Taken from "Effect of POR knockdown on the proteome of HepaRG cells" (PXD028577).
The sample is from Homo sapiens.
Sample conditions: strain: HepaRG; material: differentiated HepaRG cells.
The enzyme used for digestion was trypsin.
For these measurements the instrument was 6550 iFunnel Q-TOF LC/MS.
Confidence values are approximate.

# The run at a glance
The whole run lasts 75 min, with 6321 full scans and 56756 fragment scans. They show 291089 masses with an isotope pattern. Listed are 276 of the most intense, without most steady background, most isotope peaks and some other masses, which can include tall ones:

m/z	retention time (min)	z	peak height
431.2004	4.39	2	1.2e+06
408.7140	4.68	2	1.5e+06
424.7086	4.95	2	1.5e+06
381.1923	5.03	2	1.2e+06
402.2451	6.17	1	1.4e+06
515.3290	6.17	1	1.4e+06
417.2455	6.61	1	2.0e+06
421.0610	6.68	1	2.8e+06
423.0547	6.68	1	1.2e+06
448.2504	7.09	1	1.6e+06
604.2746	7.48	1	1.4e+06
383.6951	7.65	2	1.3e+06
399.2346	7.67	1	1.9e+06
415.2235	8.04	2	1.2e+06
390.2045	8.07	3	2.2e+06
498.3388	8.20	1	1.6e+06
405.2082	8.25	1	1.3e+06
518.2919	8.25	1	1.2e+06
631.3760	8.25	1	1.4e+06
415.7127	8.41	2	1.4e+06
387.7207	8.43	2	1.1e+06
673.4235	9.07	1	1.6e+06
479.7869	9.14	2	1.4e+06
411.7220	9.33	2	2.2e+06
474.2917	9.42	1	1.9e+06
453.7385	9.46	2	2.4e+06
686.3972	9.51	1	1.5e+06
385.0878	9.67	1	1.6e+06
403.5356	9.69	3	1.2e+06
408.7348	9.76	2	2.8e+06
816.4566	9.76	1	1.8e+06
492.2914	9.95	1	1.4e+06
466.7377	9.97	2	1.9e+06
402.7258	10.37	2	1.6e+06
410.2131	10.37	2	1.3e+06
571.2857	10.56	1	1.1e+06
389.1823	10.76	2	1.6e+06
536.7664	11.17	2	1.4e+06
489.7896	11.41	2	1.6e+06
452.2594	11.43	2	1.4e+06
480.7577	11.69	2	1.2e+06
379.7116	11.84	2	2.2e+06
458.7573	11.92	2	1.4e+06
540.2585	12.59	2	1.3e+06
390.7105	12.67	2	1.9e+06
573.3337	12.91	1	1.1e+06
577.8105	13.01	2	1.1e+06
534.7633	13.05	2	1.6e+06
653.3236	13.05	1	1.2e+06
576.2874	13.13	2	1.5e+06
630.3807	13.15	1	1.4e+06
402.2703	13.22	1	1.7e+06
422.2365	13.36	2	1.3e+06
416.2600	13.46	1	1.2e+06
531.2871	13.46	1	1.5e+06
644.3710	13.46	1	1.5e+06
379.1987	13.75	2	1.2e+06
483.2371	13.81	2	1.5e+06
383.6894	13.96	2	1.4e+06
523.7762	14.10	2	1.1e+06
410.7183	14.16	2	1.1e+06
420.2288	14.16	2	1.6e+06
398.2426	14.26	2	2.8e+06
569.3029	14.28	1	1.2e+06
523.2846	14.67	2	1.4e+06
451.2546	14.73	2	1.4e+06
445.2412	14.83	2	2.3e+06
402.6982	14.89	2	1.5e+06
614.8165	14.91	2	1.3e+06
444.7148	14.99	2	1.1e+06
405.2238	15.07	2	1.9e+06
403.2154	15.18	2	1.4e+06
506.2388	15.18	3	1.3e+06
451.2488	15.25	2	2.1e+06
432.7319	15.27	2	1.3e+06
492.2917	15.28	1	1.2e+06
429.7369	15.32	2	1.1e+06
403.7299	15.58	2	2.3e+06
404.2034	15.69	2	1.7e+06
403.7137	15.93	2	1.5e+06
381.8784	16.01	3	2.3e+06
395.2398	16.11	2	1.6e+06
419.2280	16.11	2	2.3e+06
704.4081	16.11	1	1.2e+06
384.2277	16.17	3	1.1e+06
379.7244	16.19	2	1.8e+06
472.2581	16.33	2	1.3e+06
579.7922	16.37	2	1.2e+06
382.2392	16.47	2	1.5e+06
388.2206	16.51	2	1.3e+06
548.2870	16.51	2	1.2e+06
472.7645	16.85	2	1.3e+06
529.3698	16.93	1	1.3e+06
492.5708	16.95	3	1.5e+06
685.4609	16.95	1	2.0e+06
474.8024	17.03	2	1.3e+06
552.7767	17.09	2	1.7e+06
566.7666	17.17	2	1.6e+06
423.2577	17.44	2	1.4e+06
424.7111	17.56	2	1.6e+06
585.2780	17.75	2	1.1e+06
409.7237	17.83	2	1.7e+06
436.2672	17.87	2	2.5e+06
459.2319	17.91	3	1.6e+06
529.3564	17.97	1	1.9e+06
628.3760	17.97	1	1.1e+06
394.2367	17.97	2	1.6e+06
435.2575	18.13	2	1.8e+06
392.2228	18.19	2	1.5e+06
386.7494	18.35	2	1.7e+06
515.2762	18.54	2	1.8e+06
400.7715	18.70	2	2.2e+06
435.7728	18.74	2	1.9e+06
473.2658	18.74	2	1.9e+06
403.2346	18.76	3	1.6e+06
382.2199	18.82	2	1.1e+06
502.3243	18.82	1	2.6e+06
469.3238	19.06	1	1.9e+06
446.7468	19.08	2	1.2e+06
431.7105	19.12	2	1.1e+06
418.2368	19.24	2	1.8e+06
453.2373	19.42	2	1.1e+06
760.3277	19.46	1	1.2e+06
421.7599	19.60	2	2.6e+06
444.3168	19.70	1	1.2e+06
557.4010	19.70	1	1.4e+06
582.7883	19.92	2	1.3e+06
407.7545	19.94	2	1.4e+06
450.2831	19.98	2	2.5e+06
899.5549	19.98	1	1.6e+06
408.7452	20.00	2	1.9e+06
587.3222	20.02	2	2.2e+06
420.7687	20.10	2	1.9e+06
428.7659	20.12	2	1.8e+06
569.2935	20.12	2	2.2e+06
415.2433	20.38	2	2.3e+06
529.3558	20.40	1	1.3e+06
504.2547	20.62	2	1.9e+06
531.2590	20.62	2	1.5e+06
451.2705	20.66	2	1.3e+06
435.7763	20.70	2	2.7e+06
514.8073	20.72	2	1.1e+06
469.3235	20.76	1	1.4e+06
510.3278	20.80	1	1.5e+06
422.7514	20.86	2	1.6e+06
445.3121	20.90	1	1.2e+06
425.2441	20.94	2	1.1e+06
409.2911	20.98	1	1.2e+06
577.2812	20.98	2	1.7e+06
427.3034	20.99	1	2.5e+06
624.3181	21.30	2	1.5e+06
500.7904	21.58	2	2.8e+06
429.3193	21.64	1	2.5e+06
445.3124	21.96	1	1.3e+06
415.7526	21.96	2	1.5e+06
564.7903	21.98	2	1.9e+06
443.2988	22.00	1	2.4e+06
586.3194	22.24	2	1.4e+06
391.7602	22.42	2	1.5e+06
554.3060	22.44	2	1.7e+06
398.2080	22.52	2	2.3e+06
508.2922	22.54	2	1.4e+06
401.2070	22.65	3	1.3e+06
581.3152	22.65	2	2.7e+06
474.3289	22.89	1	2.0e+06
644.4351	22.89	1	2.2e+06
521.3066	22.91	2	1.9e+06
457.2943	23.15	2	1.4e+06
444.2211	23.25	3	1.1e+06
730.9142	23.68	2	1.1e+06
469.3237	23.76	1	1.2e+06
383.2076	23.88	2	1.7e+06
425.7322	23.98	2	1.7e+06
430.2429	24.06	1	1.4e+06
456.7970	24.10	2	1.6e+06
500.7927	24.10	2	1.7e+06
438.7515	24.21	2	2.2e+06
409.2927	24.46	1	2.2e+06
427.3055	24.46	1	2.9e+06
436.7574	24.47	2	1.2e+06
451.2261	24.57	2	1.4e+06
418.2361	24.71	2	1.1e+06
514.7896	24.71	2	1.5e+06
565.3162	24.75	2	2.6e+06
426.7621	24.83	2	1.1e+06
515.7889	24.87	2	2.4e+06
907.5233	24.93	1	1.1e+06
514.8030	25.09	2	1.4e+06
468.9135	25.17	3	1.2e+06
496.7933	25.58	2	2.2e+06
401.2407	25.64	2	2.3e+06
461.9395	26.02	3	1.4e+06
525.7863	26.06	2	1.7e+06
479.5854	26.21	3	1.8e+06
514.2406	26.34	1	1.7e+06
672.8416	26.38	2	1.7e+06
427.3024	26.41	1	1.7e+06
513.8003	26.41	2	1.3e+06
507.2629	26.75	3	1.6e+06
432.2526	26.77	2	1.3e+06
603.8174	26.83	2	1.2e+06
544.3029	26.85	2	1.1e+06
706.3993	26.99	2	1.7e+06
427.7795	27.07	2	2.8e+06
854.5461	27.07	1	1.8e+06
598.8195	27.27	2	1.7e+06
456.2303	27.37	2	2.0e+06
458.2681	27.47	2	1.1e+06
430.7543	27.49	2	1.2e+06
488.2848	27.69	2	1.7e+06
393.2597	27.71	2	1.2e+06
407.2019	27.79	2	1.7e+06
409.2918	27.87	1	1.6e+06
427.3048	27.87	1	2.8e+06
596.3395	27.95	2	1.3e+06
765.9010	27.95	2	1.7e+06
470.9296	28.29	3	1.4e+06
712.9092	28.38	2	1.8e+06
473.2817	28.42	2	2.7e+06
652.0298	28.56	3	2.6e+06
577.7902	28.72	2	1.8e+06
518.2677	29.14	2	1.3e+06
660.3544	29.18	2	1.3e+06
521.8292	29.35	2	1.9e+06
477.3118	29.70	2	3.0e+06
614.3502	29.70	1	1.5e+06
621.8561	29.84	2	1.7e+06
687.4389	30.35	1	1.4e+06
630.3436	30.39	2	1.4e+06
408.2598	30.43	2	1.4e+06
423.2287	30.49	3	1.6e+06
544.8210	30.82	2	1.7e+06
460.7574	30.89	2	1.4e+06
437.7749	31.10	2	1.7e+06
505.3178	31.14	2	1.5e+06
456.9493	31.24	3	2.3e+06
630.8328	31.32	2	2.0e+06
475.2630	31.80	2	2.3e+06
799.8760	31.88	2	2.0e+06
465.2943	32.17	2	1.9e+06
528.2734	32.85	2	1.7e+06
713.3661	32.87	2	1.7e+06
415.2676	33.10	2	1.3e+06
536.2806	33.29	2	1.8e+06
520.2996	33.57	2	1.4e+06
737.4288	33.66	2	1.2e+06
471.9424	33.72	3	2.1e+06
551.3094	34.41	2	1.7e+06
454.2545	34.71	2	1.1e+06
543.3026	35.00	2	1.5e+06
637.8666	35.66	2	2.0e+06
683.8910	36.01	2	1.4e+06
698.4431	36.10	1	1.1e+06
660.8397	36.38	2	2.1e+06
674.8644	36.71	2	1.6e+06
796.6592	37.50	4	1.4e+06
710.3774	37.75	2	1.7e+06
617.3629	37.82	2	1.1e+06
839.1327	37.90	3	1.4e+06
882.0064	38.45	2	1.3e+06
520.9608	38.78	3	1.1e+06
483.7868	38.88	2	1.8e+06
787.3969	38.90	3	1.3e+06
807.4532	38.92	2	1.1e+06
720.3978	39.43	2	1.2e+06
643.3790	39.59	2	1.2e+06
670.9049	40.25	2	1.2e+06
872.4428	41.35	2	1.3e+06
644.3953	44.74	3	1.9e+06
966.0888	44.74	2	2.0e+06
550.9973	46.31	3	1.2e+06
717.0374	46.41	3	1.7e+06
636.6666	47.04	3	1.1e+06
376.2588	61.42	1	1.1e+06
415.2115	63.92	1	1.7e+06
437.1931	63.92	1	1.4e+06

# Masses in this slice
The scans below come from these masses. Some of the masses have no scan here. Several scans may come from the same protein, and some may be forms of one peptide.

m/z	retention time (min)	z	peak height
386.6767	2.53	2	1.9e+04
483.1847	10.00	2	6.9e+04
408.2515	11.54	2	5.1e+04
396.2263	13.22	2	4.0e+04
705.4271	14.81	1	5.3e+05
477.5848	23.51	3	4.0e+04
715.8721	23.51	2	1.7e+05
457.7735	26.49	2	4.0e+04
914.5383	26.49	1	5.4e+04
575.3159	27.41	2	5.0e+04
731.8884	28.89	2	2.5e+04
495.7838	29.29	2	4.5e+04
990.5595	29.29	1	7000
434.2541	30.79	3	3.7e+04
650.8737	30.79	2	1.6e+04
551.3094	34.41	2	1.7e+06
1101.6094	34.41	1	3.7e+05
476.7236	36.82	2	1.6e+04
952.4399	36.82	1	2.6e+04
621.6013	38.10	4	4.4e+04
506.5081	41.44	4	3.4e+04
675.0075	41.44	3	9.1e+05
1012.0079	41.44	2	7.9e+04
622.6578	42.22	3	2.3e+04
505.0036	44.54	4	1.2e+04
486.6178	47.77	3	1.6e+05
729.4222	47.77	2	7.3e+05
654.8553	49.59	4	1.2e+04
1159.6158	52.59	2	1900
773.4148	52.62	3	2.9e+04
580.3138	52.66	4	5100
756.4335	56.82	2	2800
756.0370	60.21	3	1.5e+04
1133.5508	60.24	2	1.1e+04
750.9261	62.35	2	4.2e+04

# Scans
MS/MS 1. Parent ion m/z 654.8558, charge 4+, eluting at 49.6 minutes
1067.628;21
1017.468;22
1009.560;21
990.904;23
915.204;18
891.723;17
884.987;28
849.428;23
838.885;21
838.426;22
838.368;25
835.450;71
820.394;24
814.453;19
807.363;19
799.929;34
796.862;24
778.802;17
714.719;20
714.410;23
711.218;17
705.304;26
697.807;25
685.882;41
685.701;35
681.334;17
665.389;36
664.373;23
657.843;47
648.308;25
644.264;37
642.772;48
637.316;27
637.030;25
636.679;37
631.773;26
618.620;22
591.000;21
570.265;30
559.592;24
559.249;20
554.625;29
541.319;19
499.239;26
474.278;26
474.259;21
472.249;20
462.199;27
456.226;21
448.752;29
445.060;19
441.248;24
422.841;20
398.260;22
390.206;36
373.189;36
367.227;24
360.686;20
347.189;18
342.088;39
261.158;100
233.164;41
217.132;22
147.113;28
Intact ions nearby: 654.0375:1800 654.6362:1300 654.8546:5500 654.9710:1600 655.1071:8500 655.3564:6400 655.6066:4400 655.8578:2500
Fragment annotation: 685.882 (y12^2); 799.929 (y14^2); 835.450 (y15^2); 884.987 (y16^2); 261.158 (b2); 233.164 (a2)
Peptide candidates: {"FLSQPFQVAEVFTGHMGKLVPLK(+43.01)": "35%"}
From: ATP synthase F(1) complex subunit beta, mitochondrial (ATP5F1B, P06576), if the peptide is right

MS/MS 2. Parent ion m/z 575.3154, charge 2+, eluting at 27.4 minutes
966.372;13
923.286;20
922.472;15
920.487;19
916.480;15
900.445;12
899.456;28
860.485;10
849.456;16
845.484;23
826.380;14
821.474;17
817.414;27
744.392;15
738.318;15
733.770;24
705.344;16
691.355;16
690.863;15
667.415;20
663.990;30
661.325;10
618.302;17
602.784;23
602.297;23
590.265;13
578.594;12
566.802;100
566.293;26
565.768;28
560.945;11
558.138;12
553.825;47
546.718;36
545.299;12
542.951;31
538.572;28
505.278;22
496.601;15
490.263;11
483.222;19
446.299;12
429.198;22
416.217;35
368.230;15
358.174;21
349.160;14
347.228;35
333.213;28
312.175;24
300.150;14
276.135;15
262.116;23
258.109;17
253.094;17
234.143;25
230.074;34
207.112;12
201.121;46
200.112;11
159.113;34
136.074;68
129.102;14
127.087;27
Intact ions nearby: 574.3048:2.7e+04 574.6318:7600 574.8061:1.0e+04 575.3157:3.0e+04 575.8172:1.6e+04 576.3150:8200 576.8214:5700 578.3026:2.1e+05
Fragment annotation: 234.143 (y2); 333.213 (y3); 446.299 (y4); 821.474 (y7); 200.112 (b1); 817.414 (b6); 916.480 (b7); 129.102 (y1-H2O); 899.456 (b7-NH3); 566.802 (parent-NH3^2)
Peptide candidates: {"(+43.01)-REDLFIVSK": "40%"}
From: Aldo-keto reductase family 1 member B10 (AKR1B10, O60218) (or a close relative), if the peptide is right

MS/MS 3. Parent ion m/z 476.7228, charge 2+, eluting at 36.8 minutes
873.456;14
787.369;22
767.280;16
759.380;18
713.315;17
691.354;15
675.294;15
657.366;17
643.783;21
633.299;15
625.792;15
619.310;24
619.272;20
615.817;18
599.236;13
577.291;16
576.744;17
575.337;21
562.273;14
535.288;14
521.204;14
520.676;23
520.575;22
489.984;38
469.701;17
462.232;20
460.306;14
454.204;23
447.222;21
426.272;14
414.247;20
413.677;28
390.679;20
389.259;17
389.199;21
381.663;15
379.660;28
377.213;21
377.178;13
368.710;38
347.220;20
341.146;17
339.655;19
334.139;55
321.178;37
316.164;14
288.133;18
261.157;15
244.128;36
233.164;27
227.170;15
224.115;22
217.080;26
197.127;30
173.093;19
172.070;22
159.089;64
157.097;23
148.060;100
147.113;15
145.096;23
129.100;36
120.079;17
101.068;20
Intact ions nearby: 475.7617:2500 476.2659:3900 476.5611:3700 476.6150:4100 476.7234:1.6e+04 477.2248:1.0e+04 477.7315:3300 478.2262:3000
Fragment annotation: 148.060 (y1); 334.139 (y2); 633.299 (y5); 173.093 (b2); 619.310 (b6); 787.369 (b7-H2O); 145.096 (a2); 447.222 (internal FLDA); 120.079 (Imm-F); 159.089 (Imm-W)
Peptide candidates: {"ATFLDAWE": "95%"}
From: Aldo-keto reductase family 1 member B10 (AKR1B10, O60218)

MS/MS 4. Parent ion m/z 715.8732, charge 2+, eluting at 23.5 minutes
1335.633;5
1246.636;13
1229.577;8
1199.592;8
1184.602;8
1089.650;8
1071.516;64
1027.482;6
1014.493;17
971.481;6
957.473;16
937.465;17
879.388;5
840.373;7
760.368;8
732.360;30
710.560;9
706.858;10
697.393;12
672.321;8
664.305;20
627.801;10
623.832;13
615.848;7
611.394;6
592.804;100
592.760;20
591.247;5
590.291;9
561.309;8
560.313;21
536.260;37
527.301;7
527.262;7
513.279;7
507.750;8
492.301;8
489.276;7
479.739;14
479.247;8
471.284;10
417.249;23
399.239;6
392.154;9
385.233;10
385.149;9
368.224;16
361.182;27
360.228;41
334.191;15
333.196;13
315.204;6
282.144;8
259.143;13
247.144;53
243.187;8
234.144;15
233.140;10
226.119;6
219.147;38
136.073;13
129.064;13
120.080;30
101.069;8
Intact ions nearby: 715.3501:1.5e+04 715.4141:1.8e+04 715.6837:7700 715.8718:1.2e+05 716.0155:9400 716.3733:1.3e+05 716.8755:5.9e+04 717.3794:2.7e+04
Fragment annotation: 489.276 (y5); 560.313 (y6); 732.360 (y8); 957.473 (y10); 1014.493 (y11); 507.750 (y11^2); 1071.516 (y12); 536.260 (y12^2); 1184.602 (y13); 592.804 (y13^2); 247.144 (b2); 360.228 (b3); 417.249 (b4); 1199.592 (b13); 527.262 (y12-H2O^2); 399.239 (b4-H2O); 219.147 (a2); 706.858 (parent-H2O^2); 129.064 (internal AG); 226.119 (internal PQ); 101.069 (Imm-Q); 120.080 (Imm-F)
Peptide candidates: {"FVIGGPQGDAGVTGR": "99%"}
From: S-adenosylmethionine synthase isoform type-1 (MAT1A, Q00266)

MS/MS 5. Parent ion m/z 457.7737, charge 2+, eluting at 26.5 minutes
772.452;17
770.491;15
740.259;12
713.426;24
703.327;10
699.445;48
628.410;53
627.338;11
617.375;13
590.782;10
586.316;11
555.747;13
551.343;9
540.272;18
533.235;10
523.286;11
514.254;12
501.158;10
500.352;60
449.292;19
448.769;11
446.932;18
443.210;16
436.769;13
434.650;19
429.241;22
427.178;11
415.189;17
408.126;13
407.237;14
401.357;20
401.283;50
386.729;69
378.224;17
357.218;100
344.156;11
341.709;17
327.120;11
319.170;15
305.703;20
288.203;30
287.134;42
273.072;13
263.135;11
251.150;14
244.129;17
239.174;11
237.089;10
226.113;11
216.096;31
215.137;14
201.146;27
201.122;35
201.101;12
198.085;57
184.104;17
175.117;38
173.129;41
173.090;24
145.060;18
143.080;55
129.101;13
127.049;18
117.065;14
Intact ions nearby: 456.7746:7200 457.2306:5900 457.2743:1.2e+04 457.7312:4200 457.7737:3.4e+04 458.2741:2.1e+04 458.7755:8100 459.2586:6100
Fragment annotation: 175.117 (y1); 288.203 (y2); 401.283 (y3); 500.352 (y4); 628.410 (y5); 699.445 (y6); 770.491 (y7); 145.060 (b1); 216.096 (b2); 287.134 (b3); 415.189 (b4); 514.254 (b5); 627.338 (b6); 341.709 (y6-NH3^2); 198.085 (b2-H2O); 117.065 (a1); 448.769 (parent-H2O^2)
Peptide candidates: {"(+43.01)-TAAQVLIR": "90%"}
From: Aldo-keto reductase family 1 member B10 (AKR1B10, O60218)

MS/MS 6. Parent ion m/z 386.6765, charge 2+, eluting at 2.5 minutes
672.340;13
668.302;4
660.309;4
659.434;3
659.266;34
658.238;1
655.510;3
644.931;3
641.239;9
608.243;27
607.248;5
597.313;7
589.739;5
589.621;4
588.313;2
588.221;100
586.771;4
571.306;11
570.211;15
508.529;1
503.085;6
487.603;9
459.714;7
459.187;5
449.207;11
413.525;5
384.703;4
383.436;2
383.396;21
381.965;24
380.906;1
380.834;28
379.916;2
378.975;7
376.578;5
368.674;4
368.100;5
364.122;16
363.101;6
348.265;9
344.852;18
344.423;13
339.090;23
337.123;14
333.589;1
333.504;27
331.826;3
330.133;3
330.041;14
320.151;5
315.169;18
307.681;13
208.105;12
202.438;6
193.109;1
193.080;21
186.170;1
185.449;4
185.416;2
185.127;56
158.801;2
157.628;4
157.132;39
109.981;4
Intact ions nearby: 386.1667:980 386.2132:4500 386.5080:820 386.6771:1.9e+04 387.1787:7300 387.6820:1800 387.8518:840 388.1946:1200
Fragment annotation: 193.080 (y2); 459.187 (y4); 588.221 (y5); 659.266 (y6); 330.133 (y6^2); 185.127 (b2); 570.211 (y5-H2O); 641.239 (y6-H2O); 157.132 (a2)
Peptide candidates: {"LAEEHSS": "98%"}
From: ATP synthase F(1) complex subunit beta, mitochondrial (ATP5F1B, P06576)

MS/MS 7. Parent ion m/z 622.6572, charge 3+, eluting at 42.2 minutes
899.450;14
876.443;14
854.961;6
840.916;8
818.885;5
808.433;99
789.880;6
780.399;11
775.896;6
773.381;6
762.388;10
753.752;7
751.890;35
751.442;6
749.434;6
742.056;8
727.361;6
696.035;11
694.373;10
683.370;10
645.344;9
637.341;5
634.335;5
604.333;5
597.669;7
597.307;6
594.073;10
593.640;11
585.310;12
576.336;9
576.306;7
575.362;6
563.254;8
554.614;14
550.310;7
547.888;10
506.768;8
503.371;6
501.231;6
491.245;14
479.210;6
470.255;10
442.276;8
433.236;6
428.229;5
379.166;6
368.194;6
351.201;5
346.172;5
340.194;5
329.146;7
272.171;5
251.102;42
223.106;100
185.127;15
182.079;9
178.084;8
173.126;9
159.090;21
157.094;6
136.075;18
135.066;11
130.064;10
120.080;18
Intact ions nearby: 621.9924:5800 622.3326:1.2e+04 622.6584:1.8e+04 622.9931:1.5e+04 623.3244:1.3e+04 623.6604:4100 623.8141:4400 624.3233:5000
Fragment annotation: 351.201 (y3); 576.306 (y5); 762.388 (y6); 899.450 (y7); 506.768 (y8^2); 694.373 (y11^2); 751.890 (y12^2); 808.433 (y13^2); 593.640 (y14^3); 251.102 (b2); 479.210 (b4); 346.172 (b3-H2O); 223.106 (a2); 491.245 (internal YLDV); 550.310 (internal LIHW); 120.080 (Imm-F); 136.075 (Imm-Y); 159.090 (Imm-W)
Peptide candidates: {"SYLDVYLIHWPQGFK": "99%"}
From: Aldo-keto reductase family 1 member B10 (AKR1B10, O60218) (or a close relative)

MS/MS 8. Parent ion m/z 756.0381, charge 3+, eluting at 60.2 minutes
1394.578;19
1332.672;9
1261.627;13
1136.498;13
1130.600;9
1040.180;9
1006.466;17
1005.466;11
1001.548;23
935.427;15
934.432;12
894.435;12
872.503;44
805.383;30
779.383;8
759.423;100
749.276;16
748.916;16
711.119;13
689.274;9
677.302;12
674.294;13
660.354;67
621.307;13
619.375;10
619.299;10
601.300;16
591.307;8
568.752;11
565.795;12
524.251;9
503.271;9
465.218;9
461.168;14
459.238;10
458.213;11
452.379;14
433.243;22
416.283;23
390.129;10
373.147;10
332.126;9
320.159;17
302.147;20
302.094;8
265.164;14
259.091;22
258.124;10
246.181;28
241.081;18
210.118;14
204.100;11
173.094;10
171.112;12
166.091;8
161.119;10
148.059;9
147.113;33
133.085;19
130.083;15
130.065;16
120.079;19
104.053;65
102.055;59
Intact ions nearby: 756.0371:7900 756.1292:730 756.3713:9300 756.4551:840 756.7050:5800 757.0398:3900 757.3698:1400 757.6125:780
Fragment annotation: 147.113 (y1); 246.181 (y2); 416.283 (y4); 660.354 (y6); 759.423 (y7); 872.503 (y8); 1001.548 (y9); 1130.600 (y10); 565.795 (y10^2); 1261.627 (y11); 1332.672 (y12); 173.094 (b2); 320.159 (b3); 433.243 (b4); 619.299 (b6); 805.383 (b7); 934.432 (b8); 1005.466 (b9); 1136.498 (b10); 1394.578 (b12); 302.147 (b3-H2O); 601.300 (b6-H2O); 171.112 (internal GL); 241.081 (internal EE-H2O); 258.124 (internal AW); 259.091 (internal EE); 332.126 (internal EAM); 373.147 (internal DAW); 390.129 (internal MEE); 461.168 (internal EAME); 102.055 (Imm-E); 104.053 (Imm-M); 120.079 (Imm-F)
Peptide candidates: {"ATFLDAWEAMEELVDEGLVK": "99%"}
From: Aldo-keto reductase family 1 member B10 (AKR1B10, O60218)

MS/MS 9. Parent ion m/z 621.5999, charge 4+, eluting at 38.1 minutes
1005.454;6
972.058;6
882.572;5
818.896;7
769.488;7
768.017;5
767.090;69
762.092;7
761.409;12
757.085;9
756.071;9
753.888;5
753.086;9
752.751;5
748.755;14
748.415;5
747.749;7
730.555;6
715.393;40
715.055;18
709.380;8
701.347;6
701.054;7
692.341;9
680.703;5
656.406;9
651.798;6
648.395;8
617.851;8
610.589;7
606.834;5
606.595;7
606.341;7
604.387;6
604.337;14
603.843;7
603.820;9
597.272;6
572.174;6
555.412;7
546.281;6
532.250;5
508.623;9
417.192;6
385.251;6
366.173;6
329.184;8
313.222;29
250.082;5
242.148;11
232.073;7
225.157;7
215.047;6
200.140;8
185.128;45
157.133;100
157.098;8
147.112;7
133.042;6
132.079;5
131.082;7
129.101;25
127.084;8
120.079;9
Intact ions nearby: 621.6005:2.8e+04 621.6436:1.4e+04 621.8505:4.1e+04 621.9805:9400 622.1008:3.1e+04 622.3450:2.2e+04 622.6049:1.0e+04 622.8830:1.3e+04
Fragment annotation: 147.112 (y1); 656.406 (y6); 769.488 (y7); 385.251 (y7^2); 882.572 (y8); 648.395 (y11^2); 715.055 (y18^3); 767.090 (y20^3); 185.128 (b2); 242.148 (b3); 129.101 (y1-H2O); 157.133 (a2); 120.079 (Imm-F); 715.393 (y18^3 M+1)
Peptide candidates: {"ALGVSNFSHFQIEK(+43.01)LLNKPGLK": "35%"}
From: Aldo-keto reductase family 1 member B10 (AKR1B10, O60218), if the peptide is right

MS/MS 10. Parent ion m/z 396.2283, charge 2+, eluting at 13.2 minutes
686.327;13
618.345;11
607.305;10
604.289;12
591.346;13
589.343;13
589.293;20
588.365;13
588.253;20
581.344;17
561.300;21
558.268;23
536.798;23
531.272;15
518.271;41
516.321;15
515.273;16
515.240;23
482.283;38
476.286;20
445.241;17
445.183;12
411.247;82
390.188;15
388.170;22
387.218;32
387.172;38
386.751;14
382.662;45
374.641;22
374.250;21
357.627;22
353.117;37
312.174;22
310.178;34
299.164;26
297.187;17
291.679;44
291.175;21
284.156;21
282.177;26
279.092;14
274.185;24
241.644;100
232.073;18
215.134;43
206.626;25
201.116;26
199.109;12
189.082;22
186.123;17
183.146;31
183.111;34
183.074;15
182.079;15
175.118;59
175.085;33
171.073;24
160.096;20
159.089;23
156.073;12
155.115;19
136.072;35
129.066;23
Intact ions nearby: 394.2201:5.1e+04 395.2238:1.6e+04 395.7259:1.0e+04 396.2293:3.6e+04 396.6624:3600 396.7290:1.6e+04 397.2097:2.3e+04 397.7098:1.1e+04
Fragment annotation: 175.118 (y1); 274.185 (y2); 411.247 (y3); 482.283 (y4); 241.644 (y4^2); 581.344 (y5); 291.175 (y5^2); 310.178 (b3); 518.271 (b5); 183.111 (a2); 282.177 (a3); 387.218 (parent-H2O^2)
Peptide candidates: {"(-17.03)-QVVAHVR": "99%"}
From: Protein PML (PML, P29590)

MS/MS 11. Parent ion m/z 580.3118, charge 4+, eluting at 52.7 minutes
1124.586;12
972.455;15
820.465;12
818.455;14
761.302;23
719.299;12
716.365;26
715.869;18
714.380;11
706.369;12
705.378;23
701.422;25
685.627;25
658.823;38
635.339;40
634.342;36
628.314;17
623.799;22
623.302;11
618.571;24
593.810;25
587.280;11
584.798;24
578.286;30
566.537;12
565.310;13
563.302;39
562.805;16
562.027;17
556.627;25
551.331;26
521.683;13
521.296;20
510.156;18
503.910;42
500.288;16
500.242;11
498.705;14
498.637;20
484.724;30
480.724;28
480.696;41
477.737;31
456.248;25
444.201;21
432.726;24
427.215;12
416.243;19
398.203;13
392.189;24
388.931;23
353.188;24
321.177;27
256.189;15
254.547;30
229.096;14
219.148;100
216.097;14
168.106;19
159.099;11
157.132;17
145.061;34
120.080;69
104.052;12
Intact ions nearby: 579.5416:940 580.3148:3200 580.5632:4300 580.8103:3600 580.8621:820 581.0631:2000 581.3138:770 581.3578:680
Fragment annotation: 321.177 (y3); 563.302 (y5); 634.342 (y6); 705.378 (y7); 353.188 (y7^2); 818.455 (y8); 716.365 (b6); 623.302 (b11^2); 658.823 (b12^2); 416.243 (y4-H2O); 706.369 (b13-H2O^2); 219.148 (a2); 104.052 (Imm-M); 120.080 (Imm-F)
Peptide candidates: {"VFPDKEVMLDAALALAAEISSK": "90%"}
From: Delta(3,5)-Delta(2,4)-dienoyl-CoA isomerase, mitochondrial (ECH1, Q13011)

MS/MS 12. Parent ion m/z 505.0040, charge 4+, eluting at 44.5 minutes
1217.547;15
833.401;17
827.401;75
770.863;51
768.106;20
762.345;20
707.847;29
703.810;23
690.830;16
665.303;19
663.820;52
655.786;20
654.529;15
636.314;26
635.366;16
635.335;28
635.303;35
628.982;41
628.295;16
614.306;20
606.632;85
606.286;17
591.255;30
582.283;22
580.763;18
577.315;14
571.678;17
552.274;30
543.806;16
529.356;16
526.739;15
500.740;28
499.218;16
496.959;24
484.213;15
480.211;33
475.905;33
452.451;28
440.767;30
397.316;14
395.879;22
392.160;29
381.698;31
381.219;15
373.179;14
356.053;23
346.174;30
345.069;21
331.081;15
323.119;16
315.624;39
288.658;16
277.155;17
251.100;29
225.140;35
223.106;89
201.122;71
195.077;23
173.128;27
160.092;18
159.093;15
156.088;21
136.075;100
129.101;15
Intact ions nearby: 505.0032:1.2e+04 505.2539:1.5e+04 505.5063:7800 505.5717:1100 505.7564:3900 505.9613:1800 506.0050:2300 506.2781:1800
Fragment annotation: no ion series assigned
Peptide candidates: unknown

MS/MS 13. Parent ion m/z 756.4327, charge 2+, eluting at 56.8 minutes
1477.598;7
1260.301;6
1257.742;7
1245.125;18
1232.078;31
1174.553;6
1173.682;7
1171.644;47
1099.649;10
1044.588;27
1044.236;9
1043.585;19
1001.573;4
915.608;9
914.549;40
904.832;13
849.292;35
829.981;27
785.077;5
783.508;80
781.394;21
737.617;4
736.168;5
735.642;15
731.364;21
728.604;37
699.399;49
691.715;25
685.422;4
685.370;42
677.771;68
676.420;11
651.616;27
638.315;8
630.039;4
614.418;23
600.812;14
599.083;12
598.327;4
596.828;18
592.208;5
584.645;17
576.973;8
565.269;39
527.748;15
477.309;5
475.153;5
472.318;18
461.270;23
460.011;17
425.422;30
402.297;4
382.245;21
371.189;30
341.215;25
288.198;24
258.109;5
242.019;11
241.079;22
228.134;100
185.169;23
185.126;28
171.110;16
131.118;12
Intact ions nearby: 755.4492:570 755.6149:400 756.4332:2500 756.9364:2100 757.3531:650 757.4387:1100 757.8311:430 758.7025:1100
Fragment annotation: 288.198 (y2); 472.318 (y4); 783.508 (y7); 914.549 (y8); 1043.585 (y9); 1171.644 (y10); 699.399 (y12^2); 228.134 (b2); 341.215 (b3); 598.327 (b5); 371.189 (internal LQE)
Peptide candidates: {"(+43.01)-ALLQEMPLTALLR": "80%"}
From: RNA-binding protein RO60 (RO60, P10155), if the peptide is right

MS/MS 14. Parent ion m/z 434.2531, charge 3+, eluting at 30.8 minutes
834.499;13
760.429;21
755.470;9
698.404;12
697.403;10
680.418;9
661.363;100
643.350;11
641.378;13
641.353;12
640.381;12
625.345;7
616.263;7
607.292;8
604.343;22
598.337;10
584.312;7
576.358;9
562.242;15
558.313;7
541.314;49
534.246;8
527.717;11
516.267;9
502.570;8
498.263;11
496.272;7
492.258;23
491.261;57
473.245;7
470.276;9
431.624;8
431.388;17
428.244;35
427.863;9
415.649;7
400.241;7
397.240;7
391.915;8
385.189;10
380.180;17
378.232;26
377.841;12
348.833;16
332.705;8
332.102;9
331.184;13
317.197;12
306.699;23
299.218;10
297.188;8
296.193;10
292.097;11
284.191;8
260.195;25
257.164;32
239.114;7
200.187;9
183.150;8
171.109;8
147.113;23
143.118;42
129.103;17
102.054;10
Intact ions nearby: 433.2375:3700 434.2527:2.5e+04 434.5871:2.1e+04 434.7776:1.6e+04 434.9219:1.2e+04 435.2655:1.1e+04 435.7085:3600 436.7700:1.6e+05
Fragment annotation: 147.113 (y1); 491.261 (y4); 604.343 (y5); 661.363 (y6); 760.429 (y7); 331.184 (b3); 541.314 (b5); 640.381 (b6); 697.403 (b7); 129.103 (y1-H2O); 473.245 (y4-H2O); 643.350 (y6-H2O); 397.240 (b8-NH3^2); 428.244 (parent-H2O^3); 470.276 (internal KMPI)
Peptide candidates: {"AKMPIVGLGTWK": "99%"}
From: Aldo-keto reductase family 1 member B10 (AKR1B10, O60218)

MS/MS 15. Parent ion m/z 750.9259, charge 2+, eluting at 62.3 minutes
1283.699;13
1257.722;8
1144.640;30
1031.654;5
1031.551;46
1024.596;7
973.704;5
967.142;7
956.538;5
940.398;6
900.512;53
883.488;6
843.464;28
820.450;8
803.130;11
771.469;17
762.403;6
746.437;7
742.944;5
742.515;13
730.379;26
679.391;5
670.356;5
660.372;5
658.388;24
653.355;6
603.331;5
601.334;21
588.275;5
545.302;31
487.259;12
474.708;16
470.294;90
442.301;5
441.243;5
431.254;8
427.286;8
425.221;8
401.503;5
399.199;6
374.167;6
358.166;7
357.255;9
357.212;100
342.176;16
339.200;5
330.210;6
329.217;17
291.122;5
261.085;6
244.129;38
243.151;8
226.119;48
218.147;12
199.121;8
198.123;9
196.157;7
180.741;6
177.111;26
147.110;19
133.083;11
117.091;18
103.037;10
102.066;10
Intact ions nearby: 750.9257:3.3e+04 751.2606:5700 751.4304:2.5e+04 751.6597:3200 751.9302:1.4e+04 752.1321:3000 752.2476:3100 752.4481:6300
Fragment annotation: 147.110 (y1); 218.147 (y2); 431.254 (y4); 545.302 (y5); 658.388 (y6); 771.469 (y7); 900.512 (y8); 1031.551 (y9); 1144.640 (y10); 1257.722 (y11); 244.129 (b2); 357.212 (b3); 470.294 (b4); 601.334 (b5); 730.379 (b6); 843.464 (b7); 956.538 (b8); 1283.699 (b11); 883.488 (y8-NH3); 226.119 (b2-H2O); 339.200 (b3-H2O); 329.217 (a3); 442.301 (a4); 342.176 (internal INN); 399.199 (internal NNVA); 441.243 (internal INNV); 487.259 (internal LIME)
Peptide candidates: {"(+43.01)-TVLIMELINNVAK": "90%"}
From: ATP synthase F(1) complex subunit beta, mitochondrial (ATP5F1B, P06576)

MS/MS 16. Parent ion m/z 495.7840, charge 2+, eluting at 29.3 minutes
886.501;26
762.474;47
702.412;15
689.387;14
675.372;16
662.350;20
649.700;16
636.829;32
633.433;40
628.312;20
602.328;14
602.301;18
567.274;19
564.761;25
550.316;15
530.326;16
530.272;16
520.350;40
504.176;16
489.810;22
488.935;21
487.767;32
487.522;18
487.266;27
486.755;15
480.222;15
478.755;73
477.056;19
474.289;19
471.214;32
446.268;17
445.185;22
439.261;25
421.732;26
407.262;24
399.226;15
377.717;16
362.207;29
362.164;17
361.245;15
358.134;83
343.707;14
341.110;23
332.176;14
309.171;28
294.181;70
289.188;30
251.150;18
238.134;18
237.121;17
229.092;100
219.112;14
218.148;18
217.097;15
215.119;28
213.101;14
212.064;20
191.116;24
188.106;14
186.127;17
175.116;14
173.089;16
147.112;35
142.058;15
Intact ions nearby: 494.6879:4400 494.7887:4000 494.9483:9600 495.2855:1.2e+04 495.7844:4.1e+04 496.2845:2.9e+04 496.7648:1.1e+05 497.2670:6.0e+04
Fragment annotation: 147.112 (y1); 294.181 (y2); 407.262 (y3); 520.350 (y4); 633.433 (y5); 762.474 (y6); 229.092 (b2); 358.134 (b3); 471.214 (b4); 212.064 (b2-NH3); 341.110 (b3-NH3); 567.274 (b5-NH3); 487.266 (parent-NH3^2); 487.767 (parent-NH3^2 M+1)
Peptide candidates: {"NNEIILFK": "99%"}
From: Flavin-containing monooxygenase 3 (FMO3, P31513)

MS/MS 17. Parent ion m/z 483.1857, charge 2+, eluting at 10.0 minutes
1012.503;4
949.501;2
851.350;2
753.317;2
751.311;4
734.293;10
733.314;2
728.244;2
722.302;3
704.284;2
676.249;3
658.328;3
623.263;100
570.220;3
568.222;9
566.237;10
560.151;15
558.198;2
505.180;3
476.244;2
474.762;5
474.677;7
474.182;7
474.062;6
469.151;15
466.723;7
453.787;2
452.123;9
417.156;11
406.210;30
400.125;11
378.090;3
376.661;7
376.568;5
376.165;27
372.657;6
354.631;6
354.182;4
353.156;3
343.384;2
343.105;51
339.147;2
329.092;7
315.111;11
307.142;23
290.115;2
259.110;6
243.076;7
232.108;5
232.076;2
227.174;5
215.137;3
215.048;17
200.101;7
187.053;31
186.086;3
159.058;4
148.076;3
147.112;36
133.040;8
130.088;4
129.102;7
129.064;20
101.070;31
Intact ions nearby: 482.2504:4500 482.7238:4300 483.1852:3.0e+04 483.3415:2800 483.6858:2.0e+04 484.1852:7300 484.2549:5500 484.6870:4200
Fragment annotation: 147.112 (y1); 307.142 (y2); 406.210 (y3); 566.237 (y4); 623.263 (y5); 751.311 (y6); 376.165 (y6^2); 215.048 (b2); 343.105 (b3); 400.125 (b4); 560.151 (b5); 129.102 (y1-H2O); 130.088 (y1-NH3); 290.115 (y2-NH3); 734.293 (y6-NH3); 187.053 (a2); 315.111 (a3); 474.182 (parent-H2O^2); 474.677 (parent-NH3^2); 186.086 (internal QG); 200.101 (internal AQ); 417.156 (internal AQGC(+57.02)); 101.070 (Imm-Q)
Peptide candidates: {"C(+39.99)AQGC(+57.02)VC(+57.02)K": "75%"}
From: Metallothionein-1E (MT1E, P04732) (or a close relative), if the peptide is right

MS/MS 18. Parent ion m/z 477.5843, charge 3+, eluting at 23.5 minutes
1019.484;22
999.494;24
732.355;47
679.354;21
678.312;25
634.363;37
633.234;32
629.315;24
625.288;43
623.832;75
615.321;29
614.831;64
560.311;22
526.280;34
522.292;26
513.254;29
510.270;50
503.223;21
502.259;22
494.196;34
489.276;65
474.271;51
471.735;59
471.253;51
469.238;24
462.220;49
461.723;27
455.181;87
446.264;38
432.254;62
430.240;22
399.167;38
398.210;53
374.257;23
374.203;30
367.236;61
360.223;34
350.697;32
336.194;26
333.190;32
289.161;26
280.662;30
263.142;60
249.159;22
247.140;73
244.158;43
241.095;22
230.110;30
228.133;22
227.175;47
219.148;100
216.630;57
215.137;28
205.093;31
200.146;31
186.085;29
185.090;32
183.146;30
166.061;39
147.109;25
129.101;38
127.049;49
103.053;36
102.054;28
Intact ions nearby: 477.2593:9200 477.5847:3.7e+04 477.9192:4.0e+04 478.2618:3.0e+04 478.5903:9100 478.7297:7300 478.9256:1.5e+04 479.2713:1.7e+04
Same neutral mass as scan 4, in a different charge state and at about the same time. The peaks in common include that scan's b2, b3, y5, y6 and y8.
Fragment annotation: 333.190 (y3); 432.254 (y4); 216.630 (y4^2); 489.276 (y5); 560.311 (y6); 280.662 (y6^2); 732.355 (y8); 247.140 (b2); 360.223 (b3); 474.271 (b5); 999.494 (b11); 219.148 (a2); 228.133 (internal IGG)
Peptide candidates: {"FVIGGPQGDAGVTGR": "99%"}
From: S-adenosylmethionine synthase isoform type-1 (MAT1A, Q00266)

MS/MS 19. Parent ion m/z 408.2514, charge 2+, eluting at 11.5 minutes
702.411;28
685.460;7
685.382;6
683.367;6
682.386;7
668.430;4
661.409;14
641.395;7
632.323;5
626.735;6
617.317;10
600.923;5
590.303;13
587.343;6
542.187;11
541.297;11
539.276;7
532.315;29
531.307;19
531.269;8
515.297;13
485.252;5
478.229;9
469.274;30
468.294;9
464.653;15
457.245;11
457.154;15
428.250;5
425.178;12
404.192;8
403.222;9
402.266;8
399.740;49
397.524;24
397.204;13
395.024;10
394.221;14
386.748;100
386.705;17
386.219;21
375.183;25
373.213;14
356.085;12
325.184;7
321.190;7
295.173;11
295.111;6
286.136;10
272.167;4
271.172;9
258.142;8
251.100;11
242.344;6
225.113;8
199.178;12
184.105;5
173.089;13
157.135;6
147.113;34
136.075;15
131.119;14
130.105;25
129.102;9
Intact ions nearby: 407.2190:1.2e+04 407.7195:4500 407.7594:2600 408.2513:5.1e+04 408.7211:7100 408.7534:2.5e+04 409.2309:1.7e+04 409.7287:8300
Fragment annotation: 147.113 (y1); 402.266 (y4); 531.307 (y5); 702.411 (y6); 129.102 (y1-H2O); 685.382 (y6-NH3); 397.204 (b3-NH3); 399.740 (parent-NH3^2)
Peptide candidates: {"IK(+43.01)EIAAK": "80%", "(+43.01)-IKEIAAK": "10%"}
Positional isomers that this scan does not fully resolve.
From: Aldo-keto reductase family 1 member B10 (AKR1B10, O60218) (or a close relative)

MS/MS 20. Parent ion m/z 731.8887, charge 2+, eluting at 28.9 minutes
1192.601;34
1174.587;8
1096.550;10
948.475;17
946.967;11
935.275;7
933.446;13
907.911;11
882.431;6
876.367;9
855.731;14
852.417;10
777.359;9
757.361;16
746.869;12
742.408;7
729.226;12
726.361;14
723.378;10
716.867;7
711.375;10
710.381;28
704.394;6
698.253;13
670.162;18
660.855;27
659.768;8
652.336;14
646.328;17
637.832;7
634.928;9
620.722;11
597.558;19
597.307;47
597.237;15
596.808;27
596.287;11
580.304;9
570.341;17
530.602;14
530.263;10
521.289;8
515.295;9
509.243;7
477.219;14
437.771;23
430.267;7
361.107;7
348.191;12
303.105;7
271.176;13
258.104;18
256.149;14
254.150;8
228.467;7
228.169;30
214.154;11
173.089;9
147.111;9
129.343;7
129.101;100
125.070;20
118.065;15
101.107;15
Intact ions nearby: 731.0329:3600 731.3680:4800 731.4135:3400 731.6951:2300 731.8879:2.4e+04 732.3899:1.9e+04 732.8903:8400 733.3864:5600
Fragment annotation: 147.111 (y1); 948.475 (y9); 1192.601 (y11); 596.808 (y11^2); 660.855 (y12^2); 271.176 (b2); 515.295 (b4); 646.328 (b5); 129.101 (y1-H2O); 1174.587 (y11-H2O); 652.336 (y12-NH3^2); 254.150 (b2-NH3); 723.378 (parent-NH3^2); 101.107 (Imm-K)
Peptide candidates: {"(+43.01)-VKPFMTGAAEQIK": "35%"}
From: Translationally-controlled tumor protein (TPT1, P13693) (or a close relative), if the peptide is right

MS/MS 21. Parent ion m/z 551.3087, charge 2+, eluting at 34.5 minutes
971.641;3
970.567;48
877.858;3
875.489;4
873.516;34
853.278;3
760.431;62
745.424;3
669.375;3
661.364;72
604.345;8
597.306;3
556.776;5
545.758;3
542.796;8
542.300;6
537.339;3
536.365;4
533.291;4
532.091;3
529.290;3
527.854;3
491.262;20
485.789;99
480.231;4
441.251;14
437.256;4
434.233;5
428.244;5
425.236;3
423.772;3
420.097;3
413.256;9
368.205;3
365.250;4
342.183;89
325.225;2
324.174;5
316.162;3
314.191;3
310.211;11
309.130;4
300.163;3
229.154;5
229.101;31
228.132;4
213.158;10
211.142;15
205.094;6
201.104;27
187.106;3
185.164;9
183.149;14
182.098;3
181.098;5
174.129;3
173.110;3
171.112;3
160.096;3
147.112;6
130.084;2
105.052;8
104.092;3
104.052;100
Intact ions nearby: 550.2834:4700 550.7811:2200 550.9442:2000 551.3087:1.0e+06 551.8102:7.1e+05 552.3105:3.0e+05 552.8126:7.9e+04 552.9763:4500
Compared with scan 14, the neutral mass is about 199.13 Da lighter. The peaks in common include scan 14's y1, y4, y5, y6 and y7. Shifted by that mass: that scan's b5 to 342.183 (b3 here), b6 to 441.251 (b4 here).
Fragment annotation: 147.112 (y1); 434.233 (y3); 491.262 (y4); 604.345 (y5); 661.364 (y6); 760.431 (y7); 873.516 (y8); 437.256 (y8^2); 970.567 (y9); 485.789 (y9^2); 229.101 (b2); 342.183 (b3); 441.251 (b4); 130.084 (y1-NH3); 316.162 (y2-NH3); 324.174 (b3-H2O); 201.104 (a2); 314.191 (a3); 413.256 (a4); 542.300 (parent-H2O^2); 542.796 (parent-NH3^2); 171.112 (internal GL); 183.149 (internal PI-CO); 185.164 (internal IV-CO); 211.142 (internal PI); 213.158 (internal IV); 228.132 (internal GLG); 310.211 (internal PIV); 537.339 (internal PIVGLG); 104.052 (Imm-M)
Peptide candidates: {"MPIVGLGTWK": "99%"}
From: Aldo-keto reductase family 1 member B10 (AKR1B10, O60218)

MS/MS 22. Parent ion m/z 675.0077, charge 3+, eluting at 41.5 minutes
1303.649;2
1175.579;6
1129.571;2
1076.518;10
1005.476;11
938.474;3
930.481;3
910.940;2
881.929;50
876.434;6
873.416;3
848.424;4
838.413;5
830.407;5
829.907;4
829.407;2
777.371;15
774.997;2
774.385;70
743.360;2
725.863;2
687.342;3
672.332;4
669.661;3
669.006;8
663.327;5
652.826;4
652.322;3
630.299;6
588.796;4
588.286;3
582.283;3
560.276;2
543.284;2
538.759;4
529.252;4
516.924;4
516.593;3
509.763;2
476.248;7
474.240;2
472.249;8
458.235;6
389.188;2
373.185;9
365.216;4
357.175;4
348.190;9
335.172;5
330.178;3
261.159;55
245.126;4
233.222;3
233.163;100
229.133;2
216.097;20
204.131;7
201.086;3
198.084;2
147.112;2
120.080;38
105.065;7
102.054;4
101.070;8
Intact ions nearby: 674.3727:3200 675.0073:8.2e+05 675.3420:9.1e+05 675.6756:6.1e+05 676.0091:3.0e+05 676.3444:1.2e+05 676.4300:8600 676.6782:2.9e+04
Fragment annotation: 147.112 (y1); 204.131 (y2); 335.172 (y3); 529.252 (y5); 630.299 (y6); 777.371 (y7); 389.188 (y7^2); 876.434 (y8); 1005.476 (y9); 1076.518 (y10); 538.759 (y10^2); 1175.579 (y11); 588.286 (y11^2); 1303.649 (y12); 652.322 (y12^2); 725.863 (y13^2); 774.385 (y14^2); 838.413 (y15^2); 881.929 (y16^2); 938.474 (y17^2); 261.159 (b2); 348.190 (b3); 476.248 (b4); 848.424 (b7); 829.407 (y15-H2O^2); 829.907 (y15-NH3^2); 873.416 (y16-NH3^2); 330.178 (b3-H2O); 458.235 (b4-H2O); 830.407 (b7-H2O); 930.481 (b8-NH3); 1129.571 (b10-H2O); 233.163 (a2); 669.006 (parent-H2O^3); 198.084 (internal SQ-H2O); 201.086 (internal AE); 216.097 (internal SQ); 245.126 (internal PF); 373.185 (internal QPF); 472.249 (internal PFQV); 672.332 (internal PFQVAE); 101.070 (Imm-Q); 102.054 (Imm-E); 120.080 (Imm-F); 652.826 (y12^2 M+1)
Peptide candidates: {"FLSQPFQVAEVFTGHMGK": "99%"}
From: ATP synthase F(1) complex subunit beta, mitochondrial (ATP5F1B, P06576)

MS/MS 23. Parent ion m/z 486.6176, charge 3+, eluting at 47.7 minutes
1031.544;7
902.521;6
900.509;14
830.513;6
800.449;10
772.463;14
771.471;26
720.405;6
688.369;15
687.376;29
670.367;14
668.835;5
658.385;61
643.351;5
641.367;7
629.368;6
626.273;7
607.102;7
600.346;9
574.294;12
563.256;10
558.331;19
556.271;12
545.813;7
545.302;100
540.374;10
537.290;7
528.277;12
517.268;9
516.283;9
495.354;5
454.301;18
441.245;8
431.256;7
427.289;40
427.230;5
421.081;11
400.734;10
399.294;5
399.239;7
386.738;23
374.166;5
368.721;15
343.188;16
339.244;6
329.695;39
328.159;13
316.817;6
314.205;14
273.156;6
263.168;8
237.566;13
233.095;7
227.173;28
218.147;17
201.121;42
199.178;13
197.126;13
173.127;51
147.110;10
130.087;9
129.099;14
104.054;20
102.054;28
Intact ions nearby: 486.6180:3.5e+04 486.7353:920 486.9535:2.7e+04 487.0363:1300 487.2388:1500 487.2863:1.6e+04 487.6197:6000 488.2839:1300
Compared with scan 15, the neutral mass is about 43.01 Da lighter. The peaks in common include scan 15's y1, y2, y4, y5, y6, y7, y8 and y9. Moved by the same mass: scan 15's b2 to 201.121, b3 to 314.205, b4 to 427.289, b5 to 558.331, b6 to 687.376.
Fragment annotation: 147.110 (y1); 218.147 (y2); 431.256 (y4); 545.302 (y5); 273.156 (y5^2); 658.385 (y6); 329.695 (y6^2); 771.471 (y7); 900.509 (y8); 1031.544 (y9); 516.283 (y9^2); 629.368 (y11^2); 201.121 (b2); 314.205 (b3); 427.289 (b4); 558.331 (b5); 687.376 (b6); 800.449 (b7); 130.087 (y1-NH3); 528.277 (y5-NH3); 641.367 (y6-NH3); 173.127 (a2); 399.294 (a4); 772.463 (a7); 199.178 (internal LI-CO); 227.173 (internal LI); 328.159 (internal NNV); 441.245 (internal INNV); 102.054 (Imm-E); 104.054 (Imm-M)
Peptide candidates: {"TVLIMELINNVAK": "99%"}
From: ATP synthase F(1) complex subunit beta, mitochondrial (ATP5F1B, P06576)

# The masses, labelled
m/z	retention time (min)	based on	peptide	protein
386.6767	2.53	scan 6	LAEEHSS	ATP5F1B
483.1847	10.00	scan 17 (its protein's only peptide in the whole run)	C(+39.99)AQGC(+57.02)VC(+57.02)K (uncertain)	MT1E (or a close relative), if the peptide is right (rests on one peptide)
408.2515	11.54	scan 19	IK(+43.01)EIAAK (site uncertain)	AKR1B10 (or a close relative)
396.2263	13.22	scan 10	(-17.03)-QVVAHVR	PML
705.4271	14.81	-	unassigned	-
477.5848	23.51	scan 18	FVIGGPQGDAGVTGR	MAT1A
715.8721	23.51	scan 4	FVIGGPQGDAGVTGR	MAT1A
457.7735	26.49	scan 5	(+43.01)-TAAQVLIR	AKR1B10
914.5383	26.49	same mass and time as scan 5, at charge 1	(+43.01)-TAAQVLIR	AKR1B10
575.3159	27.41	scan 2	(+43.01)-REDLFIVSK (only a guess)	AKR1B10 (or a close relative), if the peptide is right
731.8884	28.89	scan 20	(+43.01)-VKPFMTGAAEQIK (only a guess)	TPT1 (or a close relative), if the peptide is right
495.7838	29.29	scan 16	NNEIILFK	FMO3
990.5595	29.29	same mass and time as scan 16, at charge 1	NNEIILFK	FMO3
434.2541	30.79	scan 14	AKMPIVGLGTWK	AKR1B10
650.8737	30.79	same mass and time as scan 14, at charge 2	AKMPIVGLGTWK	AKR1B10
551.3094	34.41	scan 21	MPIVGLGTWK	AKR1B10
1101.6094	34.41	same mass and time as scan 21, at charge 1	MPIVGLGTWK	AKR1B10
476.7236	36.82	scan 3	ATFLDAWE	AKR1B10
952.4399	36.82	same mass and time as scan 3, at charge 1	ATFLDAWE	AKR1B10
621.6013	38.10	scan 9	ALGVSNFSHFQIEK(+43.01)LLNKPGLK (only a guess)	AKR1B10, if the peptide is right
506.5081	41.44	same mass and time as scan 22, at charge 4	FLSQPFQVAEVFTGHMGK	ATP5F1B
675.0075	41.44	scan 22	FLSQPFQVAEVFTGHMGK	ATP5F1B
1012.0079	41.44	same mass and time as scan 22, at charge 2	FLSQPFQVAEVFTGHMGK	ATP5F1B
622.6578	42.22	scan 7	SYLDVYLIHWPQGFK	AKR1B10 (or a close relative)
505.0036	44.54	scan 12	unassigned	-
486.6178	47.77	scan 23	TVLIMELINNVAK	ATP5F1B
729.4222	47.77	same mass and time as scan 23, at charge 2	TVLIMELINNVAK	ATP5F1B
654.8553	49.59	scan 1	FLSQPFQVAEVFTGHMGKLVPLK(+43.01) (only a guess)	ATP5F1B, if the peptide is right
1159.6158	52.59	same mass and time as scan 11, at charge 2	VFPDKEVMLDAALALAAEISSK	ECH1
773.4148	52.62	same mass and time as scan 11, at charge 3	VFPDKEVMLDAALALAAEISSK	ECH1
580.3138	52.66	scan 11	VFPDKEVMLDAALALAAEISSK	ECH1
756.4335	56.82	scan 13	(+43.01)-ALLQEMPLTALLR (uncertain)	RO60, if the peptide is right
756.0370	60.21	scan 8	ATFLDAWEAMEELVDEGLVK	AKR1B10
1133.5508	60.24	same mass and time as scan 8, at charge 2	ATFLDAWEAMEELVDEGLVK	AKR1B10
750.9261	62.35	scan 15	(+43.01)-TVLIMELINNVAK	ATP5F1B

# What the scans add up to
- Scans 3, 5, 7, 8, 14, 19 and 21: 7 peptides of Aldo-keto reductase family 1 member B10 (AKR1B10, O60218). These scans cover residues 11-22, 103-117, 136-155, 234-240 and 244-251 of its 316 residues. 2 of the peptides could also come from a close relative. Scans 2 and 9 may belong here too.
- Scans 6, 15, 22 and 23: 3 peptides of ATP synthase F(1) complex subunit beta, mitochondrial (ATP5F1B, P06576). These scans cover residues 213-225, 463-480 and 523-529 of its 529 residues. Scan 1 may belong here too.